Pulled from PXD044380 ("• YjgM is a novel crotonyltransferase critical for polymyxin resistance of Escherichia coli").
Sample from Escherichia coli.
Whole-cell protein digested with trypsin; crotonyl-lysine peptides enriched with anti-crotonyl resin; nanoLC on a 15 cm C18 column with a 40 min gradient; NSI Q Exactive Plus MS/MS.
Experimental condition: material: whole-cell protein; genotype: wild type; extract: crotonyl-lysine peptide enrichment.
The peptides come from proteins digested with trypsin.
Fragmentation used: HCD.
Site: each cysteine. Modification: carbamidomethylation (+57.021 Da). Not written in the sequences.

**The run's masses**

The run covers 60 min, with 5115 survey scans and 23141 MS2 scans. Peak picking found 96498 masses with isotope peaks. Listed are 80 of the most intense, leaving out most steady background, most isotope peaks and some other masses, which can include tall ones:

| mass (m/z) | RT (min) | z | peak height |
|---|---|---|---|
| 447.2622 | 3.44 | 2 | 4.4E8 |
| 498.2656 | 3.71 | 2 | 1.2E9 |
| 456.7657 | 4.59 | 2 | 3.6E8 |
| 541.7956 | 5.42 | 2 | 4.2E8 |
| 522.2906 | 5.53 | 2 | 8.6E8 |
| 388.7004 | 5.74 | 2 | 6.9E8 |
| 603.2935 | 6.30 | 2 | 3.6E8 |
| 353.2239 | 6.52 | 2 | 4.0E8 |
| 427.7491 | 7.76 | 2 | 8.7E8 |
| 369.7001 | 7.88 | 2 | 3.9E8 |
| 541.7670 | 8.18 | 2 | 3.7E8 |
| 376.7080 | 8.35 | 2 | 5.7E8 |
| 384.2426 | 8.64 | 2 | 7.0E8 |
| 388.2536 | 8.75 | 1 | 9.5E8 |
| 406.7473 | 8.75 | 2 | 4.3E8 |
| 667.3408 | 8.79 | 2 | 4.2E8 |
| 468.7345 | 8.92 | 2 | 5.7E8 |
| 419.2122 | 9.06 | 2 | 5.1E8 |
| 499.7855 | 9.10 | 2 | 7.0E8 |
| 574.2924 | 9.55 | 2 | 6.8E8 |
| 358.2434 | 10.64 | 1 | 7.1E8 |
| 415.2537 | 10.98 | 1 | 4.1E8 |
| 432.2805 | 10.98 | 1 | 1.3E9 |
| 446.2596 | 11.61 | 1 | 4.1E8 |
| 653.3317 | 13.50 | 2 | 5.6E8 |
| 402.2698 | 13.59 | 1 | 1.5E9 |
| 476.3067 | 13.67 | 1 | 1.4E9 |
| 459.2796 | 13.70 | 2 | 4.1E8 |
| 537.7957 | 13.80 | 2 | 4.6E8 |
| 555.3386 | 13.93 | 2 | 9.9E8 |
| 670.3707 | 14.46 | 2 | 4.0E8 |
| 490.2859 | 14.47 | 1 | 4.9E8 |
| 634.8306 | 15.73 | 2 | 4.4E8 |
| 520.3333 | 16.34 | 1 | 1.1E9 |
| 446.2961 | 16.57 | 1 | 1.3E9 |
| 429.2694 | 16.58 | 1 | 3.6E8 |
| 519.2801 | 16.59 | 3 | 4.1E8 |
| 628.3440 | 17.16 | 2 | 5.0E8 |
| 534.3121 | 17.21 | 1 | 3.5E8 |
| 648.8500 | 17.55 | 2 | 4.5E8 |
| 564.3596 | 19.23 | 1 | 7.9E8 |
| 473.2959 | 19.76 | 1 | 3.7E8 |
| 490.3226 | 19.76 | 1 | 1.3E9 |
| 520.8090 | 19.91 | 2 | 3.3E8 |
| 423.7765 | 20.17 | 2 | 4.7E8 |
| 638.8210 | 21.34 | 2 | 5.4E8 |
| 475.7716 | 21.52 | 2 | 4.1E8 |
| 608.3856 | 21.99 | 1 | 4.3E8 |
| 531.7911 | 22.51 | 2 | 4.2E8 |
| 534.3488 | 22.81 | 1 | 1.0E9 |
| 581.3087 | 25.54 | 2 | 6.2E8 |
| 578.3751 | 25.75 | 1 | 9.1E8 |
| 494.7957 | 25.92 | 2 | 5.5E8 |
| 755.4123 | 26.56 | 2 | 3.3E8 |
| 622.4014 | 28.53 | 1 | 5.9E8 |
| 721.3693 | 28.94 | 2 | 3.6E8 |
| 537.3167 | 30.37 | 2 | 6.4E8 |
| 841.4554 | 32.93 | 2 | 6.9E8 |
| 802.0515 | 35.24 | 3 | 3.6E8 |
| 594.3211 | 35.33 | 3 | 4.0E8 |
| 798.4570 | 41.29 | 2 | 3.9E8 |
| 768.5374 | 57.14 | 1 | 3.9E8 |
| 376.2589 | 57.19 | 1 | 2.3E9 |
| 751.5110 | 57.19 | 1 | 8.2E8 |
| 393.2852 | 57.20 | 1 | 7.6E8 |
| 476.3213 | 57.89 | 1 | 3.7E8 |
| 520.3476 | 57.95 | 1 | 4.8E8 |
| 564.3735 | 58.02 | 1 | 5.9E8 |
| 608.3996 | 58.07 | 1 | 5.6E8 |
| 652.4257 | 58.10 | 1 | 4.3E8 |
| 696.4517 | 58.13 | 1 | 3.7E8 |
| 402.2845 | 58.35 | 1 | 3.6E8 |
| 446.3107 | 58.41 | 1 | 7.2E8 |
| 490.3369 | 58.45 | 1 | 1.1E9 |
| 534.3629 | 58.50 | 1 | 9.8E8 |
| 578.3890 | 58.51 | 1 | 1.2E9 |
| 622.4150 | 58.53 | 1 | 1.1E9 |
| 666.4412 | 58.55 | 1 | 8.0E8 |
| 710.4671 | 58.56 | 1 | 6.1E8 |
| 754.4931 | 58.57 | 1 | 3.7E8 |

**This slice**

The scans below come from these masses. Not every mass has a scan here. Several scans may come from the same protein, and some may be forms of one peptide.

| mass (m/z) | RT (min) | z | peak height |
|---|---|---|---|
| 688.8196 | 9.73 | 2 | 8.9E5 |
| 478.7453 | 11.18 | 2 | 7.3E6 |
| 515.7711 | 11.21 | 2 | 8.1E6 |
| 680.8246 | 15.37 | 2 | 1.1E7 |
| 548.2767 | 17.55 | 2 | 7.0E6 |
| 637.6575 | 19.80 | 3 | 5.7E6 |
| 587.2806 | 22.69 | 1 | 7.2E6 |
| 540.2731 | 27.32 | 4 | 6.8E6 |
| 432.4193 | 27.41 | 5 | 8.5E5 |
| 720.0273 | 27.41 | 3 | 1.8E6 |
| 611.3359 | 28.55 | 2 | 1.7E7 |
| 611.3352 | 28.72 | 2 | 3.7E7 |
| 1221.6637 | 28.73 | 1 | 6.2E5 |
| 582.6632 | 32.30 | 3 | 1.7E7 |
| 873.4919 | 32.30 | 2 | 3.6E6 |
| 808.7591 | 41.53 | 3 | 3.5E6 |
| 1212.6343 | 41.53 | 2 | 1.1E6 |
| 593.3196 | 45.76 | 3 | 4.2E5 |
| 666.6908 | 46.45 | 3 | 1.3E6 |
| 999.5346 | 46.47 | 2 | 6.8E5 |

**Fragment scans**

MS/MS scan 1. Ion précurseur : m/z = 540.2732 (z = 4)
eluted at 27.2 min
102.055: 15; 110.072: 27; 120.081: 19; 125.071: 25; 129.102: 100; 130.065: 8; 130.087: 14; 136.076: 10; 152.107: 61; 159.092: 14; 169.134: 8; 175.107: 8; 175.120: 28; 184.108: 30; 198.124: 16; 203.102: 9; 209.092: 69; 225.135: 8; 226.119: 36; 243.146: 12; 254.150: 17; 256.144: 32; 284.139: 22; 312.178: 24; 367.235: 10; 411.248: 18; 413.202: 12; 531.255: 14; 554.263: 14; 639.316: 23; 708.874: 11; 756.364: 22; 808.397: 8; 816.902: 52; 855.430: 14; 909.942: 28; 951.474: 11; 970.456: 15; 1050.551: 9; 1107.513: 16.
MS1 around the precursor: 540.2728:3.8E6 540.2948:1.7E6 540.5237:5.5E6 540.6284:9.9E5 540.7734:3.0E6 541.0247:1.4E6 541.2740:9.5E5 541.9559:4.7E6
Rank 1: NKPWSEK[+68.0262]LHDVSEEVHR
Confidence: fairly confident, 90%
Source protein: RNA polymerase sigma factor RpoD (rpoD, P00579)
Fragment assignments:
y1 175.120
y2 312.178
y3 411.248
y6 756.364
y7 855.430
y8 970.456
y9 1107.513
y9++ 554.263
y11++ 708.874
y13++ 816.902
y14++ 909.942
y15+++ 639.316
b2 243.146
y13-NH3++ 808.397
b2-H2O 225.135
b2-NH3 226.119
internal PW-CO 256.144
internal PW 284.139
internal SEK[+68.0262] 413.202
E immonium 102.055
H immonium 110.072
W immonium 159.092

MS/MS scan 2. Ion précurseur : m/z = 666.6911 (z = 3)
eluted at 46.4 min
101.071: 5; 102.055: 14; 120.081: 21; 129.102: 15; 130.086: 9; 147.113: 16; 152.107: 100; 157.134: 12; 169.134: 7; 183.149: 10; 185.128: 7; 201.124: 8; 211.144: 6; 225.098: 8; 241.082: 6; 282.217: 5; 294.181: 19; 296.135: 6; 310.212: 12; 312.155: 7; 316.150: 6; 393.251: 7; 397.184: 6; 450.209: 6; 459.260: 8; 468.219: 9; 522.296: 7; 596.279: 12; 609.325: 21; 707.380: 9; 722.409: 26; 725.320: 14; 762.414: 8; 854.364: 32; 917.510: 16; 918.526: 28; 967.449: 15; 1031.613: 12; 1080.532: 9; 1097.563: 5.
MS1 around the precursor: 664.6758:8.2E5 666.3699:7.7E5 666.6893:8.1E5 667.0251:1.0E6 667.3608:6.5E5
Rank 1: SHATAQEEILK[+68.0262]LSEVFK
Confidence: confident, 99%
Source protein: RNA polymerase sigma factor RpoD (rpoD, P00579)
Fragment assignments:
y1 147.113
y2 294.181
y3 393.251
y4 522.296
y5 609.325
y6 722.409
y7 918.526
y8 1031.613
b2 225.098
b3 296.135
b4 397.184
b5 468.219
b6 596.279
b7 725.320
b8 854.364
b9 967.449
b10 1080.532
y1-H2O 129.102
y1-NH3 130.086
b5-H2O 450.209
internal LS 201.124
internal LK[+68.0262]-CO 282.217
internal LK[+68.0262] 310.212
internal SEV 316.150
Q immonium 101.071
E immonium 102.055
F immonium 120.081

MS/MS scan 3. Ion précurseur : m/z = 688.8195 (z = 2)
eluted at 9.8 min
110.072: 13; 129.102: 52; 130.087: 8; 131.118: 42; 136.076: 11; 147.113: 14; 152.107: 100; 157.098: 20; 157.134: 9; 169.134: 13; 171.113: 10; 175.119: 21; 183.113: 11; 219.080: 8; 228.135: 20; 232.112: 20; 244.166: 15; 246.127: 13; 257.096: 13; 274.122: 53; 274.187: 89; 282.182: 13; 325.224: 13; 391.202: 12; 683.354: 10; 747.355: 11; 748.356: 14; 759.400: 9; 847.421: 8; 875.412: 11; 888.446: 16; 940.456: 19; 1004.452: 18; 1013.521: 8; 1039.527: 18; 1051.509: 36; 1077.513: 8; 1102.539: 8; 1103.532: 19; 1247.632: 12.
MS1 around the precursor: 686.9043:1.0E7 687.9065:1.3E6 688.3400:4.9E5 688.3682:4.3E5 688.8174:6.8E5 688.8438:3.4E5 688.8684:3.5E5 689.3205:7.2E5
Rank 1: LCVEQCK[+68.0262]M[+15.9949]PK
Confidence: confident, 99%
Source protein: RNA polymerase sigma factor RpoD (rpoD, P00579)
Fragment assignments:
y1 147.113
y2 244.166
y3 391.202
y5 747.355
y6 875.412
y7 1004.452
y8 1103.532
b2 274.122
y1-H2O 129.102
y1-NH3 130.087
y5-CH4SO 683.354
y7-CH4SO 940.456
y8-CH4SO 1039.527
a2 246.127

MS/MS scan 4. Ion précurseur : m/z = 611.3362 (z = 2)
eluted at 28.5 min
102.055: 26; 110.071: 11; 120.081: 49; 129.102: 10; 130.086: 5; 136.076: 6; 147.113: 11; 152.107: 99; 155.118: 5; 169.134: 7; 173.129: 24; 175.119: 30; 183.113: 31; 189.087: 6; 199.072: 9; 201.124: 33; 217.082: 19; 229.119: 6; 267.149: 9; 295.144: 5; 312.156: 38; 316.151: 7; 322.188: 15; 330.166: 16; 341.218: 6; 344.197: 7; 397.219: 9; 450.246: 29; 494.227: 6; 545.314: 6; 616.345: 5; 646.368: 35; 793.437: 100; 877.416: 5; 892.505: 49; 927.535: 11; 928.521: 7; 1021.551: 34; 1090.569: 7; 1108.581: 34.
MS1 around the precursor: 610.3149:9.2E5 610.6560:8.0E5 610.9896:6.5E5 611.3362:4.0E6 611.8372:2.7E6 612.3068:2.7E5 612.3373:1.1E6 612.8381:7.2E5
Rank 1: LSEVFK[+68.0262]QFR
Confidence: confident, 99%
Source protein: RNA polymerase sigma factor RpoD (rpoD, P00579)
Fragment assignments:
y1 175.119
y2 322.188
y3 450.246
y4 646.368
y5 793.437
y5++ 397.219
y6 892.505
y7 1021.551
y8 1108.581
b2 201.124
b3 330.166
y8-H2O 1090.569
b2-H2O 183.113
b3-H2O 312.156
a2 173.129
internal SE-CO 189.087
internal SE-H2O 199.072
internal SE 217.082
internal EV 229.119
internal SEV 316.151
internal FK[+68.0262] 344.197
E immonium 102.055
F immonium 120.081

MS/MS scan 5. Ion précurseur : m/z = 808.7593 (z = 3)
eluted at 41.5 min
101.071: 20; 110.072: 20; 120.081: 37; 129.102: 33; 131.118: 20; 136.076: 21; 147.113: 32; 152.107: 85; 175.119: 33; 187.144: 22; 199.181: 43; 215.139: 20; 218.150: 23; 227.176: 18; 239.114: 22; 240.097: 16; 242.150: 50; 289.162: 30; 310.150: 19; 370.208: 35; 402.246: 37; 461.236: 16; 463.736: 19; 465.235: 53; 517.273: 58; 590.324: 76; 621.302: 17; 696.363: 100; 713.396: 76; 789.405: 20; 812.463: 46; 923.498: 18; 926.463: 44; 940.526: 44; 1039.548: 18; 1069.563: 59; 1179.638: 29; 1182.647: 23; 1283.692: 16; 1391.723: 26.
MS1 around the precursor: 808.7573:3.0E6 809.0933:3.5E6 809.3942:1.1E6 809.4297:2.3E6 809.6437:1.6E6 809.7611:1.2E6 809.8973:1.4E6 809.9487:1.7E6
Rank 1: LQQIEEETGLTIEQVK[+68.0262]DINR
Confidence: confident, 99%
Source protein: RNA polymerase sigma factor RpoD (rpoD, P00579)
Fragment assignments:
y1 175.119
y2 289.162
y3 402.246
y4 517.273
y5 713.396
y6 812.463
y7 940.526
y8 1069.563
y9 1182.647
y10 1283.692
b2 242.150
b3 370.208
y5-NH3 696.363
y7-NH3 923.498
internal LT-CO 187.144
internal LT 215.139
Q immonium 101.071

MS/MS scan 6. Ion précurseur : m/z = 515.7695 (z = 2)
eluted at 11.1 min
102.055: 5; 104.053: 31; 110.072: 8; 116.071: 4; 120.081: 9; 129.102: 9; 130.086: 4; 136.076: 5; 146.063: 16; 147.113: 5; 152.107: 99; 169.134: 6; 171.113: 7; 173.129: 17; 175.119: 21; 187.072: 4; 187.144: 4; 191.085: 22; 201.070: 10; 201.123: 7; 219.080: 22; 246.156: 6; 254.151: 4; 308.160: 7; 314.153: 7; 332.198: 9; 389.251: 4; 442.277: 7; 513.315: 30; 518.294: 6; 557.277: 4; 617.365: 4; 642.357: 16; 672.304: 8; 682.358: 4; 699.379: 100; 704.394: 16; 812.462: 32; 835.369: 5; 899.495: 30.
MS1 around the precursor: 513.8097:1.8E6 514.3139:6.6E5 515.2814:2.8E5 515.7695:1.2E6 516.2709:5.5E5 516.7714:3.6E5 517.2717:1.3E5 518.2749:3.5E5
Rank 1: MSIGEAK[+68.0262]AR
Confidence: confident, 99%
Source protein: RNA polymerase sigma factor RpoD (rpoD, P00579)
Fragment assignments:
y1 175.119
y2 246.156
y3 442.277
y4 513.315
y5 642.357
y6 699.379
y7 812.462
y8 899.495
b2 219.080
y6-NH3 682.358
b2-H2O 201.070
b3-H2O 314.153
a2 191.085
internal IG 171.113
internal SI-CO 173.129
internal GE 187.072
internal SI 201.123
E immonium 102.055
M immonium 104.053

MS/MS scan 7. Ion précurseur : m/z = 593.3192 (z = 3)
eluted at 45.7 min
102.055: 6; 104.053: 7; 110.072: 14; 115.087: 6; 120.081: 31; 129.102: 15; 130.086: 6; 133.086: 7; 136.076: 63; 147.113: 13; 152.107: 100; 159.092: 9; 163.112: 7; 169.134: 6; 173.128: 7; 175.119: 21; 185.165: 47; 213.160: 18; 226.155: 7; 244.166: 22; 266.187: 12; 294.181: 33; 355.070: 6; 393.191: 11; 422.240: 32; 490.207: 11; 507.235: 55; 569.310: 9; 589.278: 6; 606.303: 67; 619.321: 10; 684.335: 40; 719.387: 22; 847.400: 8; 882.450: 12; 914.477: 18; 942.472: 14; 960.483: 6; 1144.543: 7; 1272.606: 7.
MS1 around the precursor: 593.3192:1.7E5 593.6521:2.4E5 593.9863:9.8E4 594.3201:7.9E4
Rank 1: LVPK[+68.0262]QFDYLVNSMR
Confidence: fairly confident, 90%
Source protein: RNA polymerase sigma factor RpoD (rpoD, P00579)
Fragment assignments:
y1 175.119
y3 393.191
y4 507.235
y5 606.303
y6 719.387
y7 882.450
y9 1144.543
y10 1272.606
b2 213.160
y4-NH3 490.207
y5-NH3 589.278
a2 185.165
internal PK[+68.0262]-CO 266.187
internal PK[+68.0262] 294.181
internal PK[+68.0262]Q 422.240
internal PK[+68.0262]QF 569.310
internal PK[+68.0262]QFD 684.335
internal PK[+68.0262]QFDY 847.400
M immonium 104.053
F immonium 120.081
Y immonium 136.076

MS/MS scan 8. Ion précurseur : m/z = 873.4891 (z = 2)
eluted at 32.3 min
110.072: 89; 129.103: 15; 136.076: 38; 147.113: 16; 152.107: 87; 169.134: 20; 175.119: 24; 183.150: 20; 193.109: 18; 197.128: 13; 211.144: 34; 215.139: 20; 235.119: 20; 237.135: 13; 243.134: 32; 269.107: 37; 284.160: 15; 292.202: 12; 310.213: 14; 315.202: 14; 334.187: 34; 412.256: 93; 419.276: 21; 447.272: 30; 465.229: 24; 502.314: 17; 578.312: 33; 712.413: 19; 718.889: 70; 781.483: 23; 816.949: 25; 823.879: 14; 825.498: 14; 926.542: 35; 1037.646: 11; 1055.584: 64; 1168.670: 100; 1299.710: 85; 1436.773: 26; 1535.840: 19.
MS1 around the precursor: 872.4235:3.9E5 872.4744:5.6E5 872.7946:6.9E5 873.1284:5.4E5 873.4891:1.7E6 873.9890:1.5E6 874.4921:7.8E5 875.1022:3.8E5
Rank 1: IPVHMIETINK[+68.0262]LNR
Confidence: confident, 99%
Source protein: RNA polymerase sigma factor RpoD (rpoD, P00579)
Fragment assignments:
y1 175.119
y5 712.413
y6 825.498
y7 926.542
y8 1055.584
y9 1168.670
y10 1299.710
y11 1436.773
y11++ 718.889
y12 1535.840
y13++ 816.949
b2 211.144
b3 310.213
b4 447.272
b5 578.312
b3-H2O 292.202
a2 183.150
a4 419.276
internal PV-CO 169.134
internal PV 197.128
internal TI 215.139
internal VH 237.135
internal IE 243.134
internal HM 269.107
internal PVH 334.187
internal PVHM 465.229
H immonium 110.072

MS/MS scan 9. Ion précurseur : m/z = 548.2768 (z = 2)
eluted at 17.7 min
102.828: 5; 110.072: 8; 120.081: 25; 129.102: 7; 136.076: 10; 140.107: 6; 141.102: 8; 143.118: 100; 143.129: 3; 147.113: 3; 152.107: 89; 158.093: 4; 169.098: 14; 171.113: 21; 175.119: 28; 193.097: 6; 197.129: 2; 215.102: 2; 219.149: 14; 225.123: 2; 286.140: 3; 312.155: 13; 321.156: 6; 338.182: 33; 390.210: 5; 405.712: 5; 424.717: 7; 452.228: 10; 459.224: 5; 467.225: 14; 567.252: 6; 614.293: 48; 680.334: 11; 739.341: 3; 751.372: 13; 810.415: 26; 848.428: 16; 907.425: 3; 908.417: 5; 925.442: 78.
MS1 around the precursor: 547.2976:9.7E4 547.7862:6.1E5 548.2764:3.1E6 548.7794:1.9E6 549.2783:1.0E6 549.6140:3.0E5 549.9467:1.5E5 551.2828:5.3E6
Rank 1: AVDK[+68.0262]FEYR
Confidence: confident, 99%
Source protein: RNA polymerase sigma factor RpoD (rpoD, P00579)
Fragment assignments:
y1 175.119
y2 338.182
y3 467.225
y4 614.293
y5 810.415
y5++ 405.712
y6 925.442
b2 171.113
b3 286.140
y1-NH3 158.093
y2-NH3 321.156
y6-H2O 907.425
y6-NH3 908.417
a2 143.118
internal VD 215.102
internal DK[+68.0262] 312.155
internal DK[+68.0262]F 459.224
F immonium 120.081
Y immonium 136.076

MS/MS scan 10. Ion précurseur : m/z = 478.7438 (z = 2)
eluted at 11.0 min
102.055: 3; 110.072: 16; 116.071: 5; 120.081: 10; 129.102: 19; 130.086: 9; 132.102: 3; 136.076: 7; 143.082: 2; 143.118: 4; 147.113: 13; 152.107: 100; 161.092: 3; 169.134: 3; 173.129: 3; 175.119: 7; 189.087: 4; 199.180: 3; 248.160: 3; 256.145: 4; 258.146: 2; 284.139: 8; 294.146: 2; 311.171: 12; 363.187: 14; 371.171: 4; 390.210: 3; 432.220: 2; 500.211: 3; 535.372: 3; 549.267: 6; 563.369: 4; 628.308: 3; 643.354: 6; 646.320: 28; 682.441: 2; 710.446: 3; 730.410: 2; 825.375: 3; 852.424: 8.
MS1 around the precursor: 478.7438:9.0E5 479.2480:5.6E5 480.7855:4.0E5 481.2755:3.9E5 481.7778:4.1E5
Rank 1: NK[+68.0262]PWSEK
Confidence: fairly confident, 90%
Source protein: RNA polymerase sigma factor RpoD (rpoD, P00579)
Fragment assignments:
y1 147.113
y3 363.187
y4 549.267
y5 646.320
b2 311.171
y1-H2O 129.102
y1-NH3 130.086
y2-H2O 258.146
y5-H2O 628.308
b2-NH3 294.146
b3-H2O 390.210
internal PWS 371.171
internal PWSE 500.211
E immonium 102.055

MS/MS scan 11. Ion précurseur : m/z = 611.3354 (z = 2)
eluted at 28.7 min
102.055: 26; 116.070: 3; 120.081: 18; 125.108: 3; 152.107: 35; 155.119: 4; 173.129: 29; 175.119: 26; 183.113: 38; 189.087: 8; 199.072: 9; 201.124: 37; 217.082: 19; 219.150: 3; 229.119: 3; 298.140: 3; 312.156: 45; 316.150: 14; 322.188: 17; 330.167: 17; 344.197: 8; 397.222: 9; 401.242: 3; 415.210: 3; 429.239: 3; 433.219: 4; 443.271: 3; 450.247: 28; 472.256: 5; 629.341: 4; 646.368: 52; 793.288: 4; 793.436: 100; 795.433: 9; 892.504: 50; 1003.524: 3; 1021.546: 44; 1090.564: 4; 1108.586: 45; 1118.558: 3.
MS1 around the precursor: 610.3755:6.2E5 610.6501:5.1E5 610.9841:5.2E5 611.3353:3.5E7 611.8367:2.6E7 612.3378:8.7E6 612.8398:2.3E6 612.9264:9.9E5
The same precursor as scan 4 and at about the same time. Shared peaks include scan 4's y2, y3, y4, y5, y5++, y6, y7 and y8.
Rank 1: LSEVFK[+68.0262]QFR
Confidence: confident, 99%
Source protein: RNA polymerase sigma factor RpoD (rpoD, P00579)
Fragment assignments:
y1 175.119
y2 322.188
y3 450.247
y4 646.368
y5 793.436
y5++ 397.222
y6 892.504
y7 1021.546
y8 1108.586
b2 201.124
b3 330.167
b4 429.239
y3-NH3 433.219
y4-NH3 629.341
y8-H2O 1090.564
b2-H2O 183.113
b3-H2O 312.156
a2 173.129
a4 401.242
internal SE-CO 189.087
internal SE-H2O 199.072
internal SE 217.082
internal EV 229.119
internal SEV-H2O 298.140
internal SEV 316.150
internal FK[+68.0262] 344.197
internal FK[+68.0262]Q 472.256
E immonium 102.055
F immonium 120.081

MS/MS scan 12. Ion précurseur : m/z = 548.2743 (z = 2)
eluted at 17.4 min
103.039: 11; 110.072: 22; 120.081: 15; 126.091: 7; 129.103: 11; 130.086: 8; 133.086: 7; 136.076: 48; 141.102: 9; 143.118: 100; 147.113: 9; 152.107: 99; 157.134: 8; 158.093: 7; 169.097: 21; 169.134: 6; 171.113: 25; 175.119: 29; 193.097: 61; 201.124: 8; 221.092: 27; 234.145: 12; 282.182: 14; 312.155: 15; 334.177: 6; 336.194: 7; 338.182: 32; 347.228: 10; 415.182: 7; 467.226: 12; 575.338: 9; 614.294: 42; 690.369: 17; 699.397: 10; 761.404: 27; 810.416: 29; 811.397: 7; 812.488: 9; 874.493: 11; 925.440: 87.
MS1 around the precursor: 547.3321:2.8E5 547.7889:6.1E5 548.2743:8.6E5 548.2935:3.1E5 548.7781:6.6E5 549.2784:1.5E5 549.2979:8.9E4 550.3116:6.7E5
Same precursor as scan 9 and at about the same time. Recurring here: that scan's b2, y1, y2, y3, y4, y5 and y6.
Rank 1: AVDK[+68.0262]FEYR
Confidence: fairly confident, 90%
Source protein: RNA polymerase sigma factor RpoD (rpoD, P00579)
Fragment assignments:
y1 175.119
y2 338.182
y3 467.226
y4 614.294
y5 810.416
y6 925.440
b2 171.113
y1-NH3 158.093
a2 143.118
internal DK[+68.0262] 312.155
F immonium 120.081
Y immonium 136.076

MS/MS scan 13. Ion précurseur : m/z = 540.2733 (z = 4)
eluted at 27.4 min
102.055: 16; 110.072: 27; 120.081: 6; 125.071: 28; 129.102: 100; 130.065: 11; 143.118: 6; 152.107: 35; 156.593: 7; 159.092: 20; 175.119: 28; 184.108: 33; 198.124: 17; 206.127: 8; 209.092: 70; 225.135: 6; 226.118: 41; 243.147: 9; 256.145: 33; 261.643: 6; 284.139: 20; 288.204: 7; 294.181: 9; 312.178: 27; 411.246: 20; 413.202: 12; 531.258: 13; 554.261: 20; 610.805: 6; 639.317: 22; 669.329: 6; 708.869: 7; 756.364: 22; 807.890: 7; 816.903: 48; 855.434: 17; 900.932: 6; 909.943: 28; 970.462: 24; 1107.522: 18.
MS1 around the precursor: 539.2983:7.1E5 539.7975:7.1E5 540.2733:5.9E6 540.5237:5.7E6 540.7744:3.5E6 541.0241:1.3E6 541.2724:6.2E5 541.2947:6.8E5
The same precursor as scan 1 and at about the same time. The peaks in common include that scan's y7, y8, y9, y9++, y11++, y13++, y14++ and y15+++.
Rank 1: NKPWSEK[+68.0262]LHDVSEEVHR
Confidence: fairly confident, 90%
Source protein: RNA polymerase sigma factor RpoD (rpoD, P00579)
Fragment assignments:
y1 175.119
y2 312.178
y2++ 156.593
y3 411.246
y3++ 206.127
y5 669.329
y6 756.364
y7 855.434
y8 970.462
y9 1107.522
y9++ 554.261
y10++ 610.805
y11++ 708.869
y13++ 816.903
y14++ 909.943
y15+++ 639.317
b2 243.147
y4-H2O++ 261.643
y14-H2O++ 900.932
b2-H2O 225.135
b2-NH3 226.118
internal PW-CO 256.145
internal PW 284.139
internal SEK[+68.0262] 413.202
E immonium 102.055
H immonium 110.072
W immonium 159.092

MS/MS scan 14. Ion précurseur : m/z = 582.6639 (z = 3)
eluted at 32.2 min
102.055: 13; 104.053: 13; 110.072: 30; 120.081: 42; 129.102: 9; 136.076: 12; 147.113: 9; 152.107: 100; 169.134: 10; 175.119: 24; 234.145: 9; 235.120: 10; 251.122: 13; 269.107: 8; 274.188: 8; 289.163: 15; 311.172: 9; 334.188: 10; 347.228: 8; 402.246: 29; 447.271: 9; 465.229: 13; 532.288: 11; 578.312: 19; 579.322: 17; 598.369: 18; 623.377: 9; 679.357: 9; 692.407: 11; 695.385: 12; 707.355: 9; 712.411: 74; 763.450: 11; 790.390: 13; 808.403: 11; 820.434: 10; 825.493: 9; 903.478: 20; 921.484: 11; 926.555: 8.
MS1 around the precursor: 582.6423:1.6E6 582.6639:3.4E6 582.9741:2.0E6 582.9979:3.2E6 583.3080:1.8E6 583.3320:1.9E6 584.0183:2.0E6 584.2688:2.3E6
Same neutral mass as scan 8, at another charge and at about the same time. The peaks in common include scan 8's b4, b5, y1, y5, y6 and y7.
Rank 1: IPVHMIETINK[+68.0262]LNR
Confidence: confident, 99%
Source protein: RNA polymerase sigma factor RpoD (rpoD, P00579)
Fragment assignments:
y1 175.119
y2 289.163
y3 402.246
y4 598.369
y5 712.411
y6 825.493
y7 926.555
b4 447.271
b5 578.312
b7 820.434
b8 921.484
y5-NH3 695.385
b8-H2O 903.478
internal HM 269.107
internal NK[+68.0262] 311.172
internal PVH 334.188
internal PVHM 465.229
internal PVHMIE 707.355
E immonium 102.055
M immonium 104.053
H immonium 110.072

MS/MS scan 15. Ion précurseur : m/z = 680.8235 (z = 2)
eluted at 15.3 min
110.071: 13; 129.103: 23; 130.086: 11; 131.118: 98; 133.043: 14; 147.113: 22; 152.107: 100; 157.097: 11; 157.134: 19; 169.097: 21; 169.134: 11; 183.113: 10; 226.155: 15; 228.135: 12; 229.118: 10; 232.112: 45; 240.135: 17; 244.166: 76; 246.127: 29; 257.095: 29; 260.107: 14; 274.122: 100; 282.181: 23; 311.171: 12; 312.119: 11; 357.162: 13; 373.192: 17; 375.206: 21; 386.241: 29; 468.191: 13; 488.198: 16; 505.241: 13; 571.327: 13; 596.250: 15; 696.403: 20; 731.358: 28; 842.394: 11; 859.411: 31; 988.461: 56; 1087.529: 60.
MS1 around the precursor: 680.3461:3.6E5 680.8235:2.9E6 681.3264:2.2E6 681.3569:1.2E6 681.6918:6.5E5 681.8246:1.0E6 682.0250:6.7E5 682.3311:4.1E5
Relative to scan 3, this peptide measures about 15.99 Da lighter. Recurring here: scan 3's b2, y1 and y2. Moved by the same mass: that scan's y3 to 375.206, y5 to 731.358, y6 to 859.411, y7 to 988.461, y8 to 1087.529.
Rank 1: LCVEQCK[+68.0262]MPK
Confidence: confident, 99%
Source protein: RNA polymerase sigma factor RpoD (rpoD, P00579)
Fragment assignments:
y1 147.113
y2 244.166
y3 375.206
y4 571.327
y5 731.358
y6 859.411
y7 988.461
y8 1087.529
b2 274.122
b3 373.192
y1-H2O 129.103
y1-NH3 130.086
y2-H2O 226.155
y6-NH3 842.394
a2 246.127
internal VE 229.118
internal CV-CO 232.112
internal CV 260.107
internal CK[+68.0262] 357.162
internal CK[+68.0262]M 488.198
C(cam) immonium 133.043

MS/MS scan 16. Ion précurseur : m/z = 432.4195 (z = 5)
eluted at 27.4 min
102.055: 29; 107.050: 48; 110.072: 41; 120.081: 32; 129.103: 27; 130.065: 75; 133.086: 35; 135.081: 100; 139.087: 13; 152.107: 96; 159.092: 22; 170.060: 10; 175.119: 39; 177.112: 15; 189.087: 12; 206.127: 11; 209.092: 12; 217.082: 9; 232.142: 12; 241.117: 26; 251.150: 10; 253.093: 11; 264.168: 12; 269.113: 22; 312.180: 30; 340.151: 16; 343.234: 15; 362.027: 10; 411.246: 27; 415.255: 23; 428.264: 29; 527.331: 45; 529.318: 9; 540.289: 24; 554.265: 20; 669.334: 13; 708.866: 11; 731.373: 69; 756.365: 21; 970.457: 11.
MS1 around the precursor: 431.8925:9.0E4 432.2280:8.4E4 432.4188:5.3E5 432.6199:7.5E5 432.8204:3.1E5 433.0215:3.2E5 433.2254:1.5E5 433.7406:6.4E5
Same neutral mass as scan 1, at another charge and at about the same time. The peaks in common include that scan's y1, y2, y3, y6, y8, y9++ and y11++.
Rank 1: NKPWSEK[+68.0262]LHDVSEEVHR
Confidence: leaning, 80%
Other candidates: NK[+68.0262]PWSEKLHDVSEEVHR [doubtful, 10%]
Same sequence; the site is what is uncertain.
Source protein: RNA polymerase sigma factor RpoD (rpoD, P00579)
Fragment assignments for the leading candidate:
y1 175.119
y2 312.180
y3 411.246
y3++ 206.127
y4 540.289
y5 669.334
y6 756.365
y8 970.457
y9++ 554.265
y11++ 708.866
E immonium 102.055
H immonium 110.072
W immonium 159.092

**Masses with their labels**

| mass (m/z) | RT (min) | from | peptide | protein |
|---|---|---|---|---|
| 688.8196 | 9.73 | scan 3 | LCVEQCK[+68.0262]M[+15.9949]PK | rpoD |
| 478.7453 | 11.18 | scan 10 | NK[+68.0262]PWSEK | rpoD |
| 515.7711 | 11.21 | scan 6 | MSIGEAK[+68.0262]AR | rpoD |
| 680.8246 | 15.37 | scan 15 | LCVEQCK[+68.0262]MPK | rpoD |
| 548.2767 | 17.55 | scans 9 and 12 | AVDK[+68.0262]FEYR | rpoD |
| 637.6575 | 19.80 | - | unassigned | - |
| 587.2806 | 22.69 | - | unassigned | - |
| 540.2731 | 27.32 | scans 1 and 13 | NKPWSEK[+68.0262]LHDVSEEVHR | rpoD |
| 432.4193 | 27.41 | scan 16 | NKPWSEK[+68.0262]LHDVSEEVHR (site uncertain) | rpoD |
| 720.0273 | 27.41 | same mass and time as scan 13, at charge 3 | NKPWSEK[+68.0262]LHDVSEEVHR | rpoD |
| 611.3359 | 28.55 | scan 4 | LSEVFK[+68.0262]QFR | rpoD |
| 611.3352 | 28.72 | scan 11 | LSEVFK[+68.0262]QFR | rpoD |
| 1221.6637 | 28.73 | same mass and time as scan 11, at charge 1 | LSEVFK[+68.0262]QFR | rpoD |
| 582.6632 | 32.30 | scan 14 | IPVHMIETINK[+68.0262]LNR | rpoD |
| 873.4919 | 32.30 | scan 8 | IPVHMIETINK[+68.0262]LNR | rpoD |
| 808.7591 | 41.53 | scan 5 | LQQIEEETGLTIEQVK[+68.0262]DINR | rpoD |
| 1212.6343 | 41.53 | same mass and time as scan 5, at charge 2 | LQQIEEETGLTIEQVK[+68.0262]DINR | rpoD |
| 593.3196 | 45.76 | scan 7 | LVPK[+68.0262]QFDYLVNSMR | rpoD |
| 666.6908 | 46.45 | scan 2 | SHATAQEEILK[+68.0262]LSEVFK | rpoD |
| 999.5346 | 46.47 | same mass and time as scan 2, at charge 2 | SHATAQEEILK[+68.0262]LSEVFK | rpoD |

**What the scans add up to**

- Scans 1, 2, 3, 4, 5, 6, 7, 8, 9, 10, 11, 12, 13, 14, 15 and 16: 10 peptides of RNA polymerase sigma factor RpoD (rpoD, P00579). These scans cover residues 241-274, 290-299, 323-339, 344-363, 365-373, 415-422 and 452-465 of its 613 residues.